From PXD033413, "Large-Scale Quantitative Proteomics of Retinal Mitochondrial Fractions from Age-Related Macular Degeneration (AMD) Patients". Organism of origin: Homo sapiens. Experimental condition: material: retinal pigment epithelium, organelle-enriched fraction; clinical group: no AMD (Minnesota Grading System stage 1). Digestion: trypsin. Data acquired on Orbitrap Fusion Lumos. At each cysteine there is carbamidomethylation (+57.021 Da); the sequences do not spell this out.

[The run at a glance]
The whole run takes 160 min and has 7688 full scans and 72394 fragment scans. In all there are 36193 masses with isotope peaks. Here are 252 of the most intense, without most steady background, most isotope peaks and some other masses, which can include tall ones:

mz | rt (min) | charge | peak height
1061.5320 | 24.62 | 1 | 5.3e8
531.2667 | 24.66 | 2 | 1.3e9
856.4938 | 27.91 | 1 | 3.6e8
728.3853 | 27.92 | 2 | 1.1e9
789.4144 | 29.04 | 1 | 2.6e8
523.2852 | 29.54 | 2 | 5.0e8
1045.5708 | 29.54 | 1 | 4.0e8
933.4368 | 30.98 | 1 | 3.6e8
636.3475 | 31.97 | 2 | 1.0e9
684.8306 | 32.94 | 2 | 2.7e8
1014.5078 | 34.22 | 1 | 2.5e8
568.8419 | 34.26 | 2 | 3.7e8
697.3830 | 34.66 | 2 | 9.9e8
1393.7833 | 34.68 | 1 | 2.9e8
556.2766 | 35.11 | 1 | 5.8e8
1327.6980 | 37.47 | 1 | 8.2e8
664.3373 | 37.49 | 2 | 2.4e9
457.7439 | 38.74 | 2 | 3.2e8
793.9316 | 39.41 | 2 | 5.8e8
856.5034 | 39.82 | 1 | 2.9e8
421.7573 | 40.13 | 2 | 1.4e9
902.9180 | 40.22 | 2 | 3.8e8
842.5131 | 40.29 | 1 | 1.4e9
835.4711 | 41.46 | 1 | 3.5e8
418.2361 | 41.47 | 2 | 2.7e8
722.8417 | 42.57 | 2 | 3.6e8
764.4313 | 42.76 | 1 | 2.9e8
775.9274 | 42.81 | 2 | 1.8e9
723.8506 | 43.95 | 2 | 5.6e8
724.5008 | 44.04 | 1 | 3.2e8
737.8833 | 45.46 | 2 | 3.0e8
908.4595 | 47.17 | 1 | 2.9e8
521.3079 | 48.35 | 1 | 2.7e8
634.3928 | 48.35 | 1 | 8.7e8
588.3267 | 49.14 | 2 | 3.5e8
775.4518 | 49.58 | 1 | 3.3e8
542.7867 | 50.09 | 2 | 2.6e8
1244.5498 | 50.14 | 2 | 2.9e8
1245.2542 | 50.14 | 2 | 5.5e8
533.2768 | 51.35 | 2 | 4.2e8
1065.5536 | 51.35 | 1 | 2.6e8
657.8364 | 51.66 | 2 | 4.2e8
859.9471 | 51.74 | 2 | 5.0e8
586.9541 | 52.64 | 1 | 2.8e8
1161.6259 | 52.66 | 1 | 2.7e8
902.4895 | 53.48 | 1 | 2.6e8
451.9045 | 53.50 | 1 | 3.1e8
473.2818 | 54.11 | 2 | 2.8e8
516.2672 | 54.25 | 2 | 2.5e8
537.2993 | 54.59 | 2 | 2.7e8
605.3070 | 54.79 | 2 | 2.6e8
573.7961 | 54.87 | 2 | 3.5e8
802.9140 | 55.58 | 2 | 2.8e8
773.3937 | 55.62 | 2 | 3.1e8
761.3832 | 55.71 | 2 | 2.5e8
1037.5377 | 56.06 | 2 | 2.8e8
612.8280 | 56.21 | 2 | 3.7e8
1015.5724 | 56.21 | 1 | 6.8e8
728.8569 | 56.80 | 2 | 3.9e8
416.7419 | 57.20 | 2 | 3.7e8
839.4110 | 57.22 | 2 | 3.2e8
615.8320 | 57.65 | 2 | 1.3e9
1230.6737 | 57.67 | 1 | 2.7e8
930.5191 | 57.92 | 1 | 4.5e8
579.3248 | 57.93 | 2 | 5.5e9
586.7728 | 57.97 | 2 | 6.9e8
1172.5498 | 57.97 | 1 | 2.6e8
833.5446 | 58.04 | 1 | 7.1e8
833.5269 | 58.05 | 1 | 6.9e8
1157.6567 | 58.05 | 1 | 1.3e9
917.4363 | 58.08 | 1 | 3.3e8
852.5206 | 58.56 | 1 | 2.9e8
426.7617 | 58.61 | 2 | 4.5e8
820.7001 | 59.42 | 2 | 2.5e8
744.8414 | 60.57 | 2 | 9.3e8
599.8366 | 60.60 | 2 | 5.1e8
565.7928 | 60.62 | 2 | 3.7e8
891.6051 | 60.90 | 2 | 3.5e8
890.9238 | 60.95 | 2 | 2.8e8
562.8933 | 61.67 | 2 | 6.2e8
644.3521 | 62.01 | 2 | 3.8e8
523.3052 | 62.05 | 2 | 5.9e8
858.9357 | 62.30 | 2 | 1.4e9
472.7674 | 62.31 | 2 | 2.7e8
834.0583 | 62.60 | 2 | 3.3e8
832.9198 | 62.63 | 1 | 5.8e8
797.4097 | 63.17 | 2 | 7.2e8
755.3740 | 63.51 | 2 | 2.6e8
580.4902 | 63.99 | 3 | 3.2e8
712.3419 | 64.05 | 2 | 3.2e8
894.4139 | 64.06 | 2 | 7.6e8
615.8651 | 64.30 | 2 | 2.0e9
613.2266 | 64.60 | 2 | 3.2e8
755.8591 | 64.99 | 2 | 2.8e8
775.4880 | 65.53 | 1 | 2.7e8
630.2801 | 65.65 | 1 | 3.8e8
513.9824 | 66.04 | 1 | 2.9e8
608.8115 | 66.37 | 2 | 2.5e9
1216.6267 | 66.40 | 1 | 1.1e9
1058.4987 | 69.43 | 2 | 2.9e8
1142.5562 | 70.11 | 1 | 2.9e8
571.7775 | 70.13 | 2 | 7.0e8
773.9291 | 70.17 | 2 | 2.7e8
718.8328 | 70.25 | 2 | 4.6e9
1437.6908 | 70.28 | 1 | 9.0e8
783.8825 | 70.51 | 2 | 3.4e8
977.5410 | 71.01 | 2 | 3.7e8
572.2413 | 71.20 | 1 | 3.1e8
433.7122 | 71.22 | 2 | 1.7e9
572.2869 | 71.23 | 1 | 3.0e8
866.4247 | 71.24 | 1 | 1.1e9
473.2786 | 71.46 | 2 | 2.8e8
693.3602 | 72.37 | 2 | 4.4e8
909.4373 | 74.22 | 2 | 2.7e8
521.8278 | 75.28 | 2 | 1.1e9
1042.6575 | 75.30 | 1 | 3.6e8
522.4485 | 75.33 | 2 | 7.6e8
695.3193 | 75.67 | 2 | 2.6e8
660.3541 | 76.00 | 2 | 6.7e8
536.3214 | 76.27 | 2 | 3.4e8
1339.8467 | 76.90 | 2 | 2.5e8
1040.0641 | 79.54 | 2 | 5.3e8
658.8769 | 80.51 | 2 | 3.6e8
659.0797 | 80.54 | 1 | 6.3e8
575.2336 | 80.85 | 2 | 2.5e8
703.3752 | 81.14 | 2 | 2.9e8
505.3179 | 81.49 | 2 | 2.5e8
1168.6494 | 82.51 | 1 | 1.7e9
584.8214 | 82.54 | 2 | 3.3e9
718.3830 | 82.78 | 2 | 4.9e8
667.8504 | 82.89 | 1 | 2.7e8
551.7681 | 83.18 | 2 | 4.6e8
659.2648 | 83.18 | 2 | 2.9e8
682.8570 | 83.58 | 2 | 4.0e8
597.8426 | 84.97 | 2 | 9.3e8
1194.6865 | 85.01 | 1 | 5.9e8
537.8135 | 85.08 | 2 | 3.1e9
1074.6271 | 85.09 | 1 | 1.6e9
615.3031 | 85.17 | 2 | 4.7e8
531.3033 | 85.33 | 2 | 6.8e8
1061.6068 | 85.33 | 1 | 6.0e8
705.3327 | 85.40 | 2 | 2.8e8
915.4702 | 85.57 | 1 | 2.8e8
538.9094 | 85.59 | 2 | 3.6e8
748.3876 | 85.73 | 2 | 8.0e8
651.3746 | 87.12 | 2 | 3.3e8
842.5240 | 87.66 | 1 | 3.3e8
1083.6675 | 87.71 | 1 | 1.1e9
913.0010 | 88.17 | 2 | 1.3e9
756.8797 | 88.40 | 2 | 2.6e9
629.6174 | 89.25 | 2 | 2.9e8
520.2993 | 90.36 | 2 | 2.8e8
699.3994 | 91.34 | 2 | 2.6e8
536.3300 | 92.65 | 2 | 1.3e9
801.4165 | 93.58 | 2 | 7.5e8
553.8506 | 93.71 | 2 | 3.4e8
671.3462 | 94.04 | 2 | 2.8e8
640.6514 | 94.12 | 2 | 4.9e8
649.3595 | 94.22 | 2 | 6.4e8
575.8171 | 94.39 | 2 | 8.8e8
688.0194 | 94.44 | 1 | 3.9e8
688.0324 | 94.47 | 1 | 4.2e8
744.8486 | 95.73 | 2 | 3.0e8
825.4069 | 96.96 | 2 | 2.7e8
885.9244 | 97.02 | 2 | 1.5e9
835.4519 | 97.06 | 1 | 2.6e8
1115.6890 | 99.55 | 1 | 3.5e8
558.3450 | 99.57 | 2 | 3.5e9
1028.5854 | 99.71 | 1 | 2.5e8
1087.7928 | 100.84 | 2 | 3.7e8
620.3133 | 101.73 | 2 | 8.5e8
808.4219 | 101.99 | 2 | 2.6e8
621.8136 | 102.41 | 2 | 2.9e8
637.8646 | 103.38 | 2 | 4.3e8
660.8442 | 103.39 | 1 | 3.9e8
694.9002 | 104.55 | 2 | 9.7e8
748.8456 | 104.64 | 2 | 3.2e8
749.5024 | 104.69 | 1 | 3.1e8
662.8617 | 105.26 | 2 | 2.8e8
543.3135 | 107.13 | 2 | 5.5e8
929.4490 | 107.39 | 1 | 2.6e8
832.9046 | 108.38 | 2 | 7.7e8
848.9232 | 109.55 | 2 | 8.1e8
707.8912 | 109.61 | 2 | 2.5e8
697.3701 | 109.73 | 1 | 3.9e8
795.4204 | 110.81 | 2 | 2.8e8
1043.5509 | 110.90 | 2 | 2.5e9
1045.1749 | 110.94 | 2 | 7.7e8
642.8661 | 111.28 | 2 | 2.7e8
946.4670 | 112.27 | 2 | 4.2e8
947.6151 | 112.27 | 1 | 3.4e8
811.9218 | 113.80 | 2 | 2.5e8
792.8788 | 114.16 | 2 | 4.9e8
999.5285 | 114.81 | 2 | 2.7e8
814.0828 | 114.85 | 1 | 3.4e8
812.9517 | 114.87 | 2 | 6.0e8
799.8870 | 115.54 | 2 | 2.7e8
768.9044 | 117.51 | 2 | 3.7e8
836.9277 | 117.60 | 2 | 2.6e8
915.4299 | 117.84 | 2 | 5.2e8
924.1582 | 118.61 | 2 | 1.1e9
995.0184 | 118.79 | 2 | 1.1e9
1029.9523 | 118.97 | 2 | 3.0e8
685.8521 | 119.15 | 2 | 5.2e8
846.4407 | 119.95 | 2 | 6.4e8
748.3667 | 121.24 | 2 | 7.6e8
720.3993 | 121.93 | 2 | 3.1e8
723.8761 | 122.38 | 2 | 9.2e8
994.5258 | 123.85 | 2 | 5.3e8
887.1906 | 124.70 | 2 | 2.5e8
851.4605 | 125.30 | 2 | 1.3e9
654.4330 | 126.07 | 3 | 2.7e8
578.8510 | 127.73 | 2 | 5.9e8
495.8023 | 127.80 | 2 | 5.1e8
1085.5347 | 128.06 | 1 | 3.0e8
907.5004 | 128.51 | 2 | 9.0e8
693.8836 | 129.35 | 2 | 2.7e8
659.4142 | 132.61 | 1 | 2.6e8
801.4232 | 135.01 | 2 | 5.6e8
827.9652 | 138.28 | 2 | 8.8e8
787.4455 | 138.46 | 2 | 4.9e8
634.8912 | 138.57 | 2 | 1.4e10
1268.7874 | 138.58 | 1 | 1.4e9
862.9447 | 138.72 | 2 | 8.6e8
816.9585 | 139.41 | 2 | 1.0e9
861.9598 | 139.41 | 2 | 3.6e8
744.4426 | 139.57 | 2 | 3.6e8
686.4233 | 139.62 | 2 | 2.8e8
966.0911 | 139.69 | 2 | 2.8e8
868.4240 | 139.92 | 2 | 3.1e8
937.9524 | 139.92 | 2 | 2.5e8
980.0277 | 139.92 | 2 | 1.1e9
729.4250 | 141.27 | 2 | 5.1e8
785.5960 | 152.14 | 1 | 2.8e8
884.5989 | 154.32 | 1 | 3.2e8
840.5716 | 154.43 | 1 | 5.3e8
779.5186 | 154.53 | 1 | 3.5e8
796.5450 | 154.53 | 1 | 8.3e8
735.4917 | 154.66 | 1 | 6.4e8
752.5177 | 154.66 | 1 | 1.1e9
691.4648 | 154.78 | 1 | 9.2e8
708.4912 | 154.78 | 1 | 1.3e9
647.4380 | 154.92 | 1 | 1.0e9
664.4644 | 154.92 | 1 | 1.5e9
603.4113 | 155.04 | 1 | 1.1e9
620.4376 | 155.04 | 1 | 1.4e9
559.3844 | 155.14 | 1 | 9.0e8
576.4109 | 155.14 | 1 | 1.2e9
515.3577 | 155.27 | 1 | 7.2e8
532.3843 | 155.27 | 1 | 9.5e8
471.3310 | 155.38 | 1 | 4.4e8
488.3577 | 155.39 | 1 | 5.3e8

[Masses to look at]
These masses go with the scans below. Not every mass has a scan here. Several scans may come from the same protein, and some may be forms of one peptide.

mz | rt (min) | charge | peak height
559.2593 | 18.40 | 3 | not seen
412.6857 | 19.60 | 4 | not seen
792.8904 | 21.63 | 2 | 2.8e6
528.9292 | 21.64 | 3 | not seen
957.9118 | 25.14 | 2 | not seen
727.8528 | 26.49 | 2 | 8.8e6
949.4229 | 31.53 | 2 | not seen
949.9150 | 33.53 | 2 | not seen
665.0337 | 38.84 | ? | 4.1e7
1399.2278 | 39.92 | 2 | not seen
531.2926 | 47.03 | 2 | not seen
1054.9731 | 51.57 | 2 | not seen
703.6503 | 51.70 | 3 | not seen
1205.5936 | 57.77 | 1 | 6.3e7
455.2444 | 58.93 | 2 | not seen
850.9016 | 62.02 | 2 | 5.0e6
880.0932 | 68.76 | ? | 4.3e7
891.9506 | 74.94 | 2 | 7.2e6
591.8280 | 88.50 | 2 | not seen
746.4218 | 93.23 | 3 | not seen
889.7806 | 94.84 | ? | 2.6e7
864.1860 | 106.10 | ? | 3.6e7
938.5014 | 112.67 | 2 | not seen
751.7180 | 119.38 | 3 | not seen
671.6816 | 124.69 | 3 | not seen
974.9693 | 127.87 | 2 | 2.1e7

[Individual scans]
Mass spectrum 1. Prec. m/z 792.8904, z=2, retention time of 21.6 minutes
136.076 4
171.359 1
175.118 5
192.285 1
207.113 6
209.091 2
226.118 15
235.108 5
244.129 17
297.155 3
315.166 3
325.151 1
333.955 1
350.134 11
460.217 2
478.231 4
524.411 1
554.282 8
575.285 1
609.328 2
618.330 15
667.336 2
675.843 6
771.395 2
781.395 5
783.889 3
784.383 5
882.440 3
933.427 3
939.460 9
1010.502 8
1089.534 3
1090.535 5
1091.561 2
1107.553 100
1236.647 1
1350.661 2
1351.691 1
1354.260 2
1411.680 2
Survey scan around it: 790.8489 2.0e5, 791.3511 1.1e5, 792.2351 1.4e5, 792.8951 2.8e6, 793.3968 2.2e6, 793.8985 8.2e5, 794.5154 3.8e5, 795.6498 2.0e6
Explained peaks:
136.076 imm. Y
175.118 y_1
207.113 a_2
226.118 internal PAG
235.108 b_2
244.129 internal DK
315.166 internal ADK
350.134 b_3
460.217 b_4-H2O
478.231 b_4
554.282 y_11 2+
575.285 b_5
609.328 y_12-H2O 2+
618.330 y_6
667.336 y_13-NH3 2+
675.843 y_13 2+
781.395 y_7
783.889 precursor-H2O 2+
784.383 precursor-NH3 2+
882.440 y_8
939.460 y_9
1010.502 y_10
1089.534 y_11-H2O
1090.535 y_11-NH3
1107.553 y_11
1350.661 y_13
Potential peptides:
- YADKPAGTYSGGNKR [near certain]
Source protein: ATP-binding cassette sub-family A member 2 (ABCA2, Q9BZC7)

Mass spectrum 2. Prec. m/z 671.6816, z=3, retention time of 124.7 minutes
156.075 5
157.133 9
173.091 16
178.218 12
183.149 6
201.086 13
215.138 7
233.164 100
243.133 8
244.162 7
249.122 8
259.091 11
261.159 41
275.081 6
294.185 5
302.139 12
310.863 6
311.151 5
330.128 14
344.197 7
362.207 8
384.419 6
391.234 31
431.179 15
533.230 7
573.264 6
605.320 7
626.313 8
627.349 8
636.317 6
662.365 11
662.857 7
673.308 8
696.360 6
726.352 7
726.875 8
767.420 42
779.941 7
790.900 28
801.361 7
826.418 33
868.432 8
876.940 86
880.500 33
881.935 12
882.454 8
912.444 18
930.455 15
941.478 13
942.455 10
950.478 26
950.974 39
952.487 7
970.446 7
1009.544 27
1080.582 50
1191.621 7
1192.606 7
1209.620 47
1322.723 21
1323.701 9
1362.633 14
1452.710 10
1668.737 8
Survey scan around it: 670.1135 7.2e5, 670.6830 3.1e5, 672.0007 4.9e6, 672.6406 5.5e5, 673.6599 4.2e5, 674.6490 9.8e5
Explained peaks:
173.091 internal TA
201.086 internal AE
215.138 internal EL-CO
233.164 a_2
243.133 internal EL
249.122 internal FT
259.091 internal EE
261.159 b_2
294.185 y_2
330.128 internal AEE
344.197 b_3-H2O
362.207 b_3
391.234 y_3
431.179 internal TAEE
605.320 y_10 2+
767.420 y_6
790.900 y_13 2+
826.418 y_14 2+
868.432 y_15-NH3 2+
876.940 y_15 2+
880.500 y_7
941.478 y_16-H2O 2+
950.478 y_16 2+
950.974 y_16 2+ M+1
1009.544 y_8
1080.582 y_9
1191.621 y_10-H2O
1192.606 y_10-NH3
1209.620 y_10
1322.723 y_11
Potential peptides:
- IFTAEELEAEIGRYPFK [near certain]
Source protein: Heat shock 70 kDa protein 13 (HSPA13, P48723)

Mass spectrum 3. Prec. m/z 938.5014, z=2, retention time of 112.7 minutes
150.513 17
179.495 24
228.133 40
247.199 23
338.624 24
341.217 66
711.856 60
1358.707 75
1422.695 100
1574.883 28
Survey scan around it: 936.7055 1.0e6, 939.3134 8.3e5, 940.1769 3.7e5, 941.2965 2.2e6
Explained peaks:
228.133 b_2
341.217 b_3
711.856 y_12 2+
1358.707 y_12-CH4SO
1422.695 y_12
Potential peptides:
- NLIIPPSYLTSINQM(ox)R [toss-up]
Source protein: Diacylglycerol kinase epsilon (DGKE, P52429), if the peptide is right

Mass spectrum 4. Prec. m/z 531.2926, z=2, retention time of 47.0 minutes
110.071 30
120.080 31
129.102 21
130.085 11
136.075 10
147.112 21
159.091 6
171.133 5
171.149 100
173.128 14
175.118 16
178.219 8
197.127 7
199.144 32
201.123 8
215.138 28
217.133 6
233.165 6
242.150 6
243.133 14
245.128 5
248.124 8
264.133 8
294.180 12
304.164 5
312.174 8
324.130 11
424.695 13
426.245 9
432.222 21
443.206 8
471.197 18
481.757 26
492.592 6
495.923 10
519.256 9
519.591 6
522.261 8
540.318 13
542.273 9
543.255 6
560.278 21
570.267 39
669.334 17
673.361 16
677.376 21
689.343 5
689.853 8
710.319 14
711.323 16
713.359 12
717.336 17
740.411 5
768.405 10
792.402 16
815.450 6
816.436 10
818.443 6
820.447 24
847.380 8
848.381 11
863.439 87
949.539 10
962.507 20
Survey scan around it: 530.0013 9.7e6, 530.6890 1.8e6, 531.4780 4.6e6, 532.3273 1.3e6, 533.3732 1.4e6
Explained peaks:
110.071 imm. H
120.080 imm. F
129.102 y_1-H2O
130.085 y_1-NH3
147.112 y_1
171.149 a_2
199.144 b_2
294.180 y_2
324.130 internal ADH
432.222 y_7 2+
471.197 internal ADHF
481.757 y_8 2+
522.261 b_5
540.318 y_4
669.334 b_6
677.376 y_5
740.411 a_7
768.405 b_7
792.402 y_6
863.439 y_7
962.507 y_8
Potential peptides:
- VVADHFVFK [near certain]
Source protein: DGAT1/2-independent enzyme synthesizing storage lipids (TMEM68, Q96MH6)

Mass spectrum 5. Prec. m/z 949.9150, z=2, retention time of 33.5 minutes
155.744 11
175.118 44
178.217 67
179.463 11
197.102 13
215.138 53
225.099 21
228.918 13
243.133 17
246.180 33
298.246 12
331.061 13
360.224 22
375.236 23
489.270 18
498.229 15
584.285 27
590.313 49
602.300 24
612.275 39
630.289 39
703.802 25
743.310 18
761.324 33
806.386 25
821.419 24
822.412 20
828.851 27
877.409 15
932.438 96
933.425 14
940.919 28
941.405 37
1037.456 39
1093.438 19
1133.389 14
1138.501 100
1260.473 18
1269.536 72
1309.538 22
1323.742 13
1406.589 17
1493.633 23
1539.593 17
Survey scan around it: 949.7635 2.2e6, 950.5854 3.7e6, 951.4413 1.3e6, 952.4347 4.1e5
Explained peaks:
197.102 internal SH-CO
215.138 a_2
225.099 internal SH
243.133 b_2
246.180 y_2
360.224 y_3
489.270 y_4
590.313 y_5
612.275 b_5-H2O
630.289 b_5
703.802 y_12 2+
743.310 b_6-H2O
761.324 b_6
806.386 y_7
828.851 y_14 2+
940.919 precursor-H2O 2+
941.405 precursor-NH3 2+
1037.456 y_9
1093.438 b_9
1138.501 y_10
1269.536 y_11
1406.589 y_12
1493.633 y_13
1539.593 b_13
Potential peptides:
- EIYSHMTCATDTQ(deam)NVK [very likely]
- EIYSHMTCATDTQN(deam)VK [long shot]
The peaks do not settle the modification site.
Source protein: Guanine nucleotide-binding protein G(t) subunit alpha-1 (GNAT1, P11488) (or a close relative)

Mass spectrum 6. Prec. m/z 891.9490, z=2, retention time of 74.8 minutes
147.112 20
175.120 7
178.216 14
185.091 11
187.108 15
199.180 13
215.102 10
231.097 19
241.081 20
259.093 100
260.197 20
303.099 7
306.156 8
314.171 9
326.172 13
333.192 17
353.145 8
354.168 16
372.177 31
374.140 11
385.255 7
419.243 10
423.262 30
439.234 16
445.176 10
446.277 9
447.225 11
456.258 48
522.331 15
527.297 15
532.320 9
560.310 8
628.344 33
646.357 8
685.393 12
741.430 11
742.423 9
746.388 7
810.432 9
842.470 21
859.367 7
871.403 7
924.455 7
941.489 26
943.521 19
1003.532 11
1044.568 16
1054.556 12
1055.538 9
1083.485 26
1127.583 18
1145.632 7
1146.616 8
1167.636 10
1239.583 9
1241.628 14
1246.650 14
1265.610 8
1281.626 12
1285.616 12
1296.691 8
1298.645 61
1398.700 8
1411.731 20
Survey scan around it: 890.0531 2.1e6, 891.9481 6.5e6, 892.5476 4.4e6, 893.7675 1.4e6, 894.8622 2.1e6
Explained peaks:
147.112 y_1
231.097 a_2
241.081 b_2-H2O
259.093 b_2
260.197 y_2
354.168 b_3-H2O
372.177 b_3
423.262 y_3
522.331 y_4
685.393 y_5
1127.583 y_9
1241.628 y_10
1281.626 y_11-NH3
1298.645 y_11
1411.731 y_12
Potential peptides:
- EEIIGNGEQQYVYLK [near certain]
Source protein: Endoribonuclease LACTB2 (LACTB2, Q53H82)

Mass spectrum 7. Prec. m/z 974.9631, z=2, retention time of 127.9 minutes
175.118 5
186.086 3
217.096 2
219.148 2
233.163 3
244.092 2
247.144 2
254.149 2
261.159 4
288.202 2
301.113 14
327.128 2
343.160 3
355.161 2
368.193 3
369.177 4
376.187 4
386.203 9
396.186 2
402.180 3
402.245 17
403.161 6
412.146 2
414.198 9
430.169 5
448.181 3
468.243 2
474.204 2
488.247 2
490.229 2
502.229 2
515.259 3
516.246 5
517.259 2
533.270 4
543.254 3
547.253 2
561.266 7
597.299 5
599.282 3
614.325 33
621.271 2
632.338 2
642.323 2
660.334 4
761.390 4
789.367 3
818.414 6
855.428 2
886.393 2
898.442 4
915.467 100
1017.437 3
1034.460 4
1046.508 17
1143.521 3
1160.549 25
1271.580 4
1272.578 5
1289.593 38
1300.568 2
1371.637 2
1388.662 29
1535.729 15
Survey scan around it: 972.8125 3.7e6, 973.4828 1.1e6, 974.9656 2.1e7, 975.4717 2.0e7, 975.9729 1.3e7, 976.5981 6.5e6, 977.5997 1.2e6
Explained peaks: no assignments
Potential peptides: unidentified

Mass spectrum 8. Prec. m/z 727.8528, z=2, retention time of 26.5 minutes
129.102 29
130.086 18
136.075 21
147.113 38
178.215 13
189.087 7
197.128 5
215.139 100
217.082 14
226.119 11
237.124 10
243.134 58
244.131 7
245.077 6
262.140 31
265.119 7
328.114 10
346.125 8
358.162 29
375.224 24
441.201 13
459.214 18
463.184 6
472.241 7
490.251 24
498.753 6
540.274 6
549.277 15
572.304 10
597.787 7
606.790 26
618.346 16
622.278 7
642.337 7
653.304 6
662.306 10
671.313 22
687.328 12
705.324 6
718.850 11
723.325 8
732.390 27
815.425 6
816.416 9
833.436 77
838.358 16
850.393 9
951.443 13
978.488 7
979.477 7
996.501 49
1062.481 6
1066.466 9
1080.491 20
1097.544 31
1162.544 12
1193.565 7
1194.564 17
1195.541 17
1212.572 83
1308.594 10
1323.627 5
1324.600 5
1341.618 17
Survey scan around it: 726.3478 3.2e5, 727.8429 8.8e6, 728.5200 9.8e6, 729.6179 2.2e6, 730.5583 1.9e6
Explained peaks:
129.102 y_1-H2O
130.086 y_1-NH3
136.075 imm. Y
147.113 y_1
189.087 internal DT-CO
215.139 a_2
217.082 internal DT
237.124 internal TY-CO
243.134 b_2
244.131 y_2-H2O
245.077 internal ED
262.140 y_2
265.119 internal TY
328.114 internal EDT-H2O
346.125 internal EDT
358.162 b_3
375.224 y_3
441.201 b_4-H2O
459.214 b_4
472.241 y_4-H2O
490.251 y_4
498.753 y_8 2+
540.274 y_9-H2O 2+
549.277 y_9 2+
597.787 y_10-H2O 2+
606.790 y_10 2+
618.346 y_5
622.278 b_5
662.306 y_11-H2O 2+
671.313 y_11 2+
718.850 precursor-H2O 2+
723.325 b_6
732.390 y_6
815.425 y_7-H2O
816.416 y_7-NH3
833.436 y_7
978.488 y_8-H2O
979.477 y_8-NH3
996.501 y_8
1062.481 b_9-H2O
1080.491 b_9
1097.544 y_9
1193.565 b_10
1194.564 y_10-H2O
1195.541 y_10-NH3
1212.572 y_10
1308.594 b_11
1324.600 y_11-NH3
1341.618 y_11
Potential peptides:
- LEDTYTNKDLDK [near certain]
Source protein: Hydroxymethylglutaryl-CoA synthase, mitochondrial (HMGCS2, P54868)

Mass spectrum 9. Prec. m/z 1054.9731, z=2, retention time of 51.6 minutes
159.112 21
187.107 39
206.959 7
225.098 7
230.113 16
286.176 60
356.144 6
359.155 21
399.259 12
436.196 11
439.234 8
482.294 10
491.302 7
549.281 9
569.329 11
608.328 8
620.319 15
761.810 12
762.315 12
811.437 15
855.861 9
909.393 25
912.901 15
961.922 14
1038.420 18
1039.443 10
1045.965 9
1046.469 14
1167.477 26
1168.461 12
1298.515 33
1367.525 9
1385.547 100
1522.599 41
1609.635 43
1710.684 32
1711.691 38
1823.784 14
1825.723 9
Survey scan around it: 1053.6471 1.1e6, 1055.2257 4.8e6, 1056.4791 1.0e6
Explained peaks:
159.112 a_2
187.107 b_2
225.098 internal SH
286.176 b_3
399.259 b_4
436.196 y_3
482.294 b_5-H2O
549.281 y_4
569.329 b_6-H2O
620.319 y_5
761.810 y_12 2+
762.315 y_12 2+ M+1
811.437 b_8
909.393 y_7
961.922 y_16 2+
1038.420 y_8
1045.965 precursor-H2O 2+
1046.469 precursor-NH3 2+
1167.477 y_9
1298.515 y_10
1367.525 y_11-H2O
1385.547 y_11
1522.599 y_12
1609.635 y_13
1710.684 y_14
1711.691 y_14 M+1
1823.784 y_15
Potential peptides:
- SVVLTSHSMEECEALCTR [near certain]
Source protein: ATP-binding cassette sub-family A member 2 (ABCA2, Q9BZC7) (or a close relative)

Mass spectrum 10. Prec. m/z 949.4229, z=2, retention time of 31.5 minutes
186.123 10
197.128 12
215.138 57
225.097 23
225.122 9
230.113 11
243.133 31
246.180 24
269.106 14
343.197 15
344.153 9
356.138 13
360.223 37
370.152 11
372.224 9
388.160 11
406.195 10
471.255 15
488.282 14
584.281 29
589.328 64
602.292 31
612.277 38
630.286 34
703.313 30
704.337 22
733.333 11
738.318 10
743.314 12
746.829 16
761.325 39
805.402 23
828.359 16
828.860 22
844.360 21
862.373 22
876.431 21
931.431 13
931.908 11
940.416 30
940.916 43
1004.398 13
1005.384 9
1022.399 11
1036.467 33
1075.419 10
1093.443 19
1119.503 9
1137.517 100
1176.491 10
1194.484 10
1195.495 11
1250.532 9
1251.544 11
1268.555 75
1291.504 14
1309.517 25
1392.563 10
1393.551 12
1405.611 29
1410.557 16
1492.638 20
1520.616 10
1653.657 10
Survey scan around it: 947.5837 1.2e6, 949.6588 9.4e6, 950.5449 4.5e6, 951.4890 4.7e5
Relative to scan 5, the neutral mass is about 0.98 Da lighter. The peaks in common include that scan's b_2, b_5, b_6, b_9, y_2 and y_3. Shifted by that mass: that scan's y_4 to 488.282, y_5 to 589.328, y_7 to 805.402, y_9 to 1036.467, y_10 to 1137.517.
Explained peaks:
215.138 a_2
225.097 internal SH
225.122 b_2-H2O
230.113 internal TQ
243.133 b_2
246.180 y_2
269.106 internal HM
343.197 y_3-NH3
344.153 internal TQN
356.138 internal SHM
360.223 y_3
370.152 internal HMT
388.160 internal YSH
406.195 b_3
471.255 y_4-NH3
488.282 y_4
589.328 y_5
602.292 a_5
612.277 b_5-H2O
630.286 b_5
703.313 y_12 2+
733.333 a_6
738.318 y_13-NH3 2+
743.314 b_6-H2O
746.829 y_13 2+
761.325 b_6
805.402 y_7
828.359 y_14 2+
828.860 y_14 2+ M+1
844.360 b_7-H2O
862.373 b_7
876.431 y_8
940.416 precursor-H2O 2+
940.916 precursor-NH3 2+
1004.398 b_8-H2O
1022.399 b_8
1036.467 y_9
1075.419 b_9-H2O
1093.443 b_9
1119.503 y_10-H2O
1137.517 y_10
1194.484 b_10
1195.495 b_10 M+1
1268.555 y_11
1291.504 b_11-H2O
1309.517 b_11
1392.563 b_12-H2O
1405.611 y_12
1410.557 b_12
1492.638 y_13
1520.616 b_13-H2O
Potential peptides:
- EIYSHMTCATDTQNVK [near certain]
Source protein: Guanine nucleotide-binding protein G(t) subunit alpha-1 (GNAT1, P11488) (or a close relative)

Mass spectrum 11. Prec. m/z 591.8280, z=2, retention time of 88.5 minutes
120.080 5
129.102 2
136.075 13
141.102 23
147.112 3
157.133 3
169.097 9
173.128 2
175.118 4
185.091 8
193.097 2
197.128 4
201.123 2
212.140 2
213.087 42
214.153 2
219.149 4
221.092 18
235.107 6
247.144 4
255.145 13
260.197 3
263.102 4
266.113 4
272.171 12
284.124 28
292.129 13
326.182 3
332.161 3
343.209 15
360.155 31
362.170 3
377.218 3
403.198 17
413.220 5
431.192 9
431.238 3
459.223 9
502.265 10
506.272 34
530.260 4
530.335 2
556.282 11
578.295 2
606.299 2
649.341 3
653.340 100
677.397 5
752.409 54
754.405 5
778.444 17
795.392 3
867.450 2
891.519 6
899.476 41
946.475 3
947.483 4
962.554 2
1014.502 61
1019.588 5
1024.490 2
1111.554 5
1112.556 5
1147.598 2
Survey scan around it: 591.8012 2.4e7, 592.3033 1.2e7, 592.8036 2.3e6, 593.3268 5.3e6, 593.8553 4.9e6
Explained peaks:
120.080 imm. F
129.102 y_1-H2O
136.075 imm. Y
147.112 y_1
193.097 a_2
221.092 b_2
260.197 y_2
292.129 b_3
530.335 y_5
677.397 y_6
778.444 y_7
891.519 y_8
962.554 y_9
1019.588 y_10
Potential peptides:
- YGAITFGNVLK [near certain]
Source protein: ATP-binding cassette sub-family A member 2 (ABCA2, Q9BZC7)
Another precursor seems to contribute: APDFVFYAPR [z=2] - b_2 169.097, y_1 175.118, y_2 272.171, b_3 284.124, y_3 343.209, b_4 431.192, y_4 506.272, b_5 530.260, y_5 653.340, y_6 752.409, y_7 899.476, y_8 1014.502, y_9 1111.554

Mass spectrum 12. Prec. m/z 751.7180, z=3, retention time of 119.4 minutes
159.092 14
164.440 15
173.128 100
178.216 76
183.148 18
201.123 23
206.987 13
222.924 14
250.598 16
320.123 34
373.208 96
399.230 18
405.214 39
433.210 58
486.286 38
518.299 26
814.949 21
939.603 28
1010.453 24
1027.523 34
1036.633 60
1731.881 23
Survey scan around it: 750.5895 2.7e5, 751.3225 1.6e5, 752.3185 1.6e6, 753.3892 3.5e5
Explained peaks:
173.128 a_2
201.123 b_2
373.208 y_3
486.286 y_4
814.949 y_15 2+
939.603 y_9
1036.633 y_10
Potential peptides:
- SLCTYFSDKDPGGLLLLPEK [very likely]
Source protein: Zinc finger ZZ-type and EF-hand domain-containing protein 1 (ZZEF1, O43149)

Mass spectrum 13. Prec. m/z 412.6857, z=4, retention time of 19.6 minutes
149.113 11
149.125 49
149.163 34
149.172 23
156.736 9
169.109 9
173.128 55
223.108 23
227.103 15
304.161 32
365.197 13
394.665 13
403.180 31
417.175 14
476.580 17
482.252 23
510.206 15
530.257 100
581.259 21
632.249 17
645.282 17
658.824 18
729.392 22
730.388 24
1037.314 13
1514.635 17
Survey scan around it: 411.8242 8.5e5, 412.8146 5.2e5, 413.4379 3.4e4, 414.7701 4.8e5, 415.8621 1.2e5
Explained peaks:
304.161 y_2
530.257 y_4
581.259 y_10 2+
645.282 y_5
Potential peptides:
- VSYHHGNHADPEER [very likely]
Source protein: Peroxisomal sarcosine oxidase (PIPOX, Q9P0Z9)

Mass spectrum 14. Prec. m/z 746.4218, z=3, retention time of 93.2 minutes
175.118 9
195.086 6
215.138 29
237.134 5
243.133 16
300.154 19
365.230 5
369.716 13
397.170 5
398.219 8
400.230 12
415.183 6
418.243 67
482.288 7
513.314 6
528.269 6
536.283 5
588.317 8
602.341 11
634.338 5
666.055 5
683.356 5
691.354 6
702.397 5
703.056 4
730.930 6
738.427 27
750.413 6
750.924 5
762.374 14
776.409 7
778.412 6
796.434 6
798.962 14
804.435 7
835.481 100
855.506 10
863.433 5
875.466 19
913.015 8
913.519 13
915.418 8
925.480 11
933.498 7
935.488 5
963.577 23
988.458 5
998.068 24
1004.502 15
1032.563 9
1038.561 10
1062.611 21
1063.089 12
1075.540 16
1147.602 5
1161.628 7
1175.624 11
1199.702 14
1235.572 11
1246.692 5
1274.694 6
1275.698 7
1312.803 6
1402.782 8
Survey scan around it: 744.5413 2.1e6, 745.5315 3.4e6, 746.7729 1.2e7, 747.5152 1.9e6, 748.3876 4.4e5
Explained peaks: no assignments
Potential peptides: no peptide assigned
Seems to contain ions of: GHPLGATGLAQCAELCWQLR [z=3] - y_1 175.118, b_2 195.086, y_4 602.341, b_8 691.354, y_5 762.374, b_9 804.435, y_7 1004.502, y_8 1075.540, y_9 1235.572

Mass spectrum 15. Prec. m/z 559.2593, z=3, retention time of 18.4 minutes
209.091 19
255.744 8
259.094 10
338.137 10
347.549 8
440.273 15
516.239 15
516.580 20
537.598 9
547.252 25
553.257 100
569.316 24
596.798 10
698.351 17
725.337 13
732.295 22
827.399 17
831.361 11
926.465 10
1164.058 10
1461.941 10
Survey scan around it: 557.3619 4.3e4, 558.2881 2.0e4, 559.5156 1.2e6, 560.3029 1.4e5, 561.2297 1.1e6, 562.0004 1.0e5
Explained peaks:
209.091 b_2-H2O
338.137 b_3-H2O
440.273 y_3
553.257 precursor-H2O 3+
569.316 y_4
698.351 y_5
725.337 y_11 2+
732.295 b_6-H2O
827.399 y_6
831.361 b_7-H2O
926.465 y_7
Potential peptides:
- EPEEHQVEEEHRK [near certain]
Source protein: Golgi integral membrane protein 4 (GOLIM4, O00461)

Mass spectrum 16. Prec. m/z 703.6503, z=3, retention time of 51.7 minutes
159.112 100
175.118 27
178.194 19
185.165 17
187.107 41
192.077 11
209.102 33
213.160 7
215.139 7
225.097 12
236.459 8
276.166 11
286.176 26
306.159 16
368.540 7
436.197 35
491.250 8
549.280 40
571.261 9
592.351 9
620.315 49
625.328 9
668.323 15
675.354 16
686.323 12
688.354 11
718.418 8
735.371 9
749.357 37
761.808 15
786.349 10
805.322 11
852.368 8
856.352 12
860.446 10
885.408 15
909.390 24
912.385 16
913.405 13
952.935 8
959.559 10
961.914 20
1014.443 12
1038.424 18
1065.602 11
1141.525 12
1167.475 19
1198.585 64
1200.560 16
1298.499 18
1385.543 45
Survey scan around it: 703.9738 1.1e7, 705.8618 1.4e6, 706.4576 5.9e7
Same neutral mass as scan 9, in a different charge state and at about the same time. Recurring here: scan 9's y_5, y_7, y_8, y_9, y_10, y_11, y_12 2+ and y_16 2+.
Explained peaks:
159.112 a_2
175.118 y_1
185.165 internal VL-CO
187.107 b_2
213.160 internal VL
215.139 internal LT
225.097 internal SH
276.166 y_2
286.176 b_3
436.197 y_3
549.280 y_4
620.315 y_5
749.357 y_6
761.808 y_12 2+
805.322 y_13 2+
909.390 y_7
912.385 y_15 2+
961.914 y_16 2+
1038.424 y_8
1167.475 y_9
1200.560 b_11
1298.499 y_10
1385.543 y_11
Potential peptides:
- SVVLTSHSMEECEALCTR [near certain]
Source protein: ATP-binding cassette sub-family A member 2 (ABCA2, Q9BZC7) (or a close relative)

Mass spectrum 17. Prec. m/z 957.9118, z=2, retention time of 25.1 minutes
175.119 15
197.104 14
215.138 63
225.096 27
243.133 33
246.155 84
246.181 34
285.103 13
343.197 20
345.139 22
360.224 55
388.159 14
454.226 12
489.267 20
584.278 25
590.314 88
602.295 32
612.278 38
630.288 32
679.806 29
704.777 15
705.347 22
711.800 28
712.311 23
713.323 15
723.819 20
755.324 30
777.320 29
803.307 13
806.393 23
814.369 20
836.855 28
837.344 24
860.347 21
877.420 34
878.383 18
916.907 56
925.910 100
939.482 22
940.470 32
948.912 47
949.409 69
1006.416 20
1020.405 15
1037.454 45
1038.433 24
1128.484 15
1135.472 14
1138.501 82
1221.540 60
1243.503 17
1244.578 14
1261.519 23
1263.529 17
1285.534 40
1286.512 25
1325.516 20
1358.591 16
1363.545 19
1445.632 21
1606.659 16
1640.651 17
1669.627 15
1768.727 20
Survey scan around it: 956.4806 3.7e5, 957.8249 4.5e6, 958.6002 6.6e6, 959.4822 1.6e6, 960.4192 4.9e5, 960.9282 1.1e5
Relative to scan 5, this peptide measures about 15.99 Da heavier. The peaks in common include scan 5's b_5, y_2, y_3, y_4, y_5, y_7, y_9 and y_10. Moved by the same mass, divided by the ion's charge: scan 5's b_6 to 777.320, y_11 to 1285.534, y_12 2+ to 711.800, y_14 2+ to 836.855.
Explained peaks:
197.104 internal SH-CO
215.138 a_2
225.096 internal SH
243.133 b_2
246.181 y_2
285.103 internal HM(ox)
343.197 y_3-NH3
345.139 internal TQ(deam)N
360.224 y_3
388.159 internal YSH
489.267 y_4
590.314 y_5
602.295 a_5
612.278 b_5-H2O
630.288 b_5
679.806 y_12-CH4SO 2+
704.777 b_12-H2O 2+
705.347 y_6
711.800 y_12 2+
713.323 b_6-CH4SO
755.324 y_13 2+
777.320 b_6
806.393 y_7
814.369 b_7-CH4SO
836.855 y_14 2+
860.347 b_7-H2O
877.420 y_8
878.383 b_7
925.910 precursor-CH4SO 2+
948.912 precursor-H2O 2+
949.409 precursor-NH3 2+
1020.405 b_8-H2O
1037.454 y_9
1138.501 y_10
1221.540 y_11-CH4SO
1261.519 b_11-CH4SO
1285.534 y_11
1325.516 b_11
1358.591 y_12-CH4SO
1445.632 y_13-CH4SO
1669.627 b_14
1768.727 b_15
Potential peptides:
- EIYSHM(ox)TCATDTQ(deam)NVK [very likely]
Source protein: Guanine nucleotide-binding protein G(t) subunit alpha-1 (GNAT1, P11488) (or a close relative)

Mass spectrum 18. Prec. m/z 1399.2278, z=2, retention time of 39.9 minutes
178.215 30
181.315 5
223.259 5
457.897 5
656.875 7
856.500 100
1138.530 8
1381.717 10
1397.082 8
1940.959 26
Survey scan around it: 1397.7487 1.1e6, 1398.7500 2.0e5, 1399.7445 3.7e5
Explained peaks: no assignments
Potential peptides: unidentified

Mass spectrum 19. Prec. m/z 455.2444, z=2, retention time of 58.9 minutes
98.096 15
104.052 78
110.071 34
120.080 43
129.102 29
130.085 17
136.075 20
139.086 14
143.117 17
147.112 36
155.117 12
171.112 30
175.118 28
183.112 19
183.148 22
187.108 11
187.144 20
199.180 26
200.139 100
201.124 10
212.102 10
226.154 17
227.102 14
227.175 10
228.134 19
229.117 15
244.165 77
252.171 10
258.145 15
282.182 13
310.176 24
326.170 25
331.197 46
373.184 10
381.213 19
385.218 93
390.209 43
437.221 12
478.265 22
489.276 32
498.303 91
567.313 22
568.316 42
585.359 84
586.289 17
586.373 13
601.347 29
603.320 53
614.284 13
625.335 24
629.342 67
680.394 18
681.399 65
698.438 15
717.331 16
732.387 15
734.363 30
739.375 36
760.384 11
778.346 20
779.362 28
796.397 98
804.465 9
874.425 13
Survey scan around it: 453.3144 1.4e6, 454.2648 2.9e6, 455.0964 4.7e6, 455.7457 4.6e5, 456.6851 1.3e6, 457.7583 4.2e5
Explained peaks:
120.080 imm. F
129.102 y_1-H2O
130.085 y_1-NH3
143.117 a_2
147.112 y_1
171.112 b_2
226.154 y_2-H2O
244.165 y_2
331.197 y_3
478.265 y_4
625.335 y_5
739.375 y_6
796.397 y_7
Potential peptides:
- LGNFFSPK [near certain]
Source protein: Ras GTPase-activating-like protein IQGAP1 (IQGAP1, P46940)

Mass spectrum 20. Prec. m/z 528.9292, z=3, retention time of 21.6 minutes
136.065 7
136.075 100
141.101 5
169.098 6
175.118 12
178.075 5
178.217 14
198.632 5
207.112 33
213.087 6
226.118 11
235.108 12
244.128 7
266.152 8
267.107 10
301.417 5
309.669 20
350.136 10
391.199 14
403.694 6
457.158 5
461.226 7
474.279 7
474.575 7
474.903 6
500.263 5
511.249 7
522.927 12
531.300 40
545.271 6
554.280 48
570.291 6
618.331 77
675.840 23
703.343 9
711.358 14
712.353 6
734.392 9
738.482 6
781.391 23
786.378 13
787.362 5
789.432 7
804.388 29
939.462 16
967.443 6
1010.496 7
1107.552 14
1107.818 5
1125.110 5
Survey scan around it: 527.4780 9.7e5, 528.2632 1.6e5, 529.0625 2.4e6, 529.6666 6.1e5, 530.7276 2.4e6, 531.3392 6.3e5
Same neutral mass as scan 1, at another charge and at about the same time. Recurring here: scan 1's y_1, y_6, y_7, y_9, y_10, y_11, y_11 2+ and y_13 2+.
Explained peaks:
136.075 imm. Y
141.101 internal PA-CO
169.098 internal PA
175.118 y_1
207.112 a_2
226.118 internal PAG
235.108 b_2
244.128 internal DK
266.152 y_5 2+
309.669 y_6 2+
350.136 b_3
391.199 y_7 2+
461.226 y_9-H2O 2+
474.279 y_4
474.575 y_14 3+
522.927 precursor-H2O 3+
531.300 y_5
545.271 y_11-H2O 2+
554.280 y_11 2+
618.331 y_6
675.840 y_13 2+
703.343 b_7
711.358 y_14 2+
781.391 y_7
786.378 b_8-H2O
787.362 b_8-NH3
804.388 b_8
939.462 y_9
967.443 b_9
1010.496 y_10
1107.552 y_11
Potential peptides:
- YADKPAGTYSGGNKR [near certain]
Source protein: ATP-binding cassette sub-family A member 2 (ABCA2, Q9BZC7)

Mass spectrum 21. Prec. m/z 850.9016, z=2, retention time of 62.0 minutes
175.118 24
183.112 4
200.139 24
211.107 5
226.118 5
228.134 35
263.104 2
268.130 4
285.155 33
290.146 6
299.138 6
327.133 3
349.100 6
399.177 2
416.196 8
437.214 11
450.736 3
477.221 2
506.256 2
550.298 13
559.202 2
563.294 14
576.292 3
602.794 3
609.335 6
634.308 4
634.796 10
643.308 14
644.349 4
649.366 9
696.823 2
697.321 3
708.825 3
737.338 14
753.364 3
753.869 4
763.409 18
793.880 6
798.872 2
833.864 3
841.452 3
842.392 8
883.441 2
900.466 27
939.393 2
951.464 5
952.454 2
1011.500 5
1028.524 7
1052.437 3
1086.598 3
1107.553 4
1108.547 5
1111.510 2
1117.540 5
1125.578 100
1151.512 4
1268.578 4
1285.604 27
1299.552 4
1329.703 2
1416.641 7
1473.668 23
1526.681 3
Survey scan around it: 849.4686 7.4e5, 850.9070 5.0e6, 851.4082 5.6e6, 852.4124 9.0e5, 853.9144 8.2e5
Explained peaks:
175.118 y_1
200.139 a_2
211.107 b_2-NH3
226.118 internal PQ
228.134 b_2
263.104 internal FD
268.130 b_3-NH3
285.155 b_3
290.146 y_2
349.100 internal GMC
416.196 b_4
437.214 y_3
450.736 y_7 2+
477.221 internal PQHN
506.256 y_8-NH3 2+
550.298 y_4
559.202 b_5-NH3
563.294 y_9 2+
634.308 y_10-H2O 2+
634.796 y_10-NH3 2+
643.308 y_10 2+
649.366 y_5
697.321 b_12-H2O 2+
708.825 y_11 2+
737.338 y_12 2+
763.409 y_6
793.880 y_13 2+
842.392 precursor-NH3 2+
883.441 y_7-NH3
900.466 y_7
1011.500 y_8-NH3
1028.524 y_8
1052.437 b_9
1108.547 y_9-NH3
1125.578 y_9
1151.512 b_10
1268.578 y_10-NH3
1285.604 y_10
1416.641 y_11
1473.668 y_12
1526.681 b_13
Potential peptides:
- NLGMCPQHNVLFDR [near certain]
Source protein: ATP-binding cassette sub-family A member 2 (ABCA2, Q9BZC7)

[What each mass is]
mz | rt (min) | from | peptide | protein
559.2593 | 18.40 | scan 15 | EPEEHQVEEEHRK | GOLIM4
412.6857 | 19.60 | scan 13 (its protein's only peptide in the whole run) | VSYHHGNHADPEER | PIPOX (rests on one peptide)
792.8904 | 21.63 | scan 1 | YADKPAGTYSGGNKR | ABCA2
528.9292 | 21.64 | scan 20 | YADKPAGTYSGGNKR | ABCA2
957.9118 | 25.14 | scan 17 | EIYSHM(ox)TCATDTQ(deam)NVK | GNAT1 (or a close relative)
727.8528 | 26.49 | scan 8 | LEDTYTNKDLDK | HMGCS2
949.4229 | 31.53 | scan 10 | EIYSHMTCATDTQNVK | GNAT1 (or a close relative)
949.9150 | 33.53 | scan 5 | EIYSHMTCATDTQ(deam)NVK (site uncertain) | GNAT1 (or a close relative)
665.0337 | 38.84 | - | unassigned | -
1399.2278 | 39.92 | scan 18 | unassigned | -
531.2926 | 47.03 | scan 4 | VVADHFVFK | TMEM68
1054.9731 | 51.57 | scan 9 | SVVLTSHSMEECEALCTR | ABCA2 (or a close relative)
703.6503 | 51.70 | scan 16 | SVVLTSHSMEECEALCTR | ABCA2 (or a close relative)
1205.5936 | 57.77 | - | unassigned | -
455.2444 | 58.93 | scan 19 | LGNFFSPK | IQGAP1
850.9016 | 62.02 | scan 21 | NLGMCPQHNVLFDR | ABCA2
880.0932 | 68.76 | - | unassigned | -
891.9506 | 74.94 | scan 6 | EEIIGNGEQQYVYLK | LACTB2
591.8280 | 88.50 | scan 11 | YGAITFGNVLK | ABCA2
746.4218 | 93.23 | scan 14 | unassigned | -
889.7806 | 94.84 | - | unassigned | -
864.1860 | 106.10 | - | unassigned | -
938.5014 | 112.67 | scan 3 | NLIIPPSYLTSINQM(ox)R (uncertain) | DGKE, if the peptide is right
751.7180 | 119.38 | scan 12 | SLCTYFSDKDPGGLLLLPEK | ZZEF1
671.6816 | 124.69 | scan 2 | IFTAEELEAEIGRYPFK | HSPA13
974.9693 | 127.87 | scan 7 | unassigned | -

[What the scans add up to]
- Scans 1, 9, 11, 16, 20 and 21: 4 peptides of ATP-binding cassette sub-family A member 2 (ABCA2, Q9BZC7). These scans cover residues 1065-1078, 1694-1704, 2178-2192 and 2237-2254 of its 2435 residues. 1 of the peptides could also come from a close relative.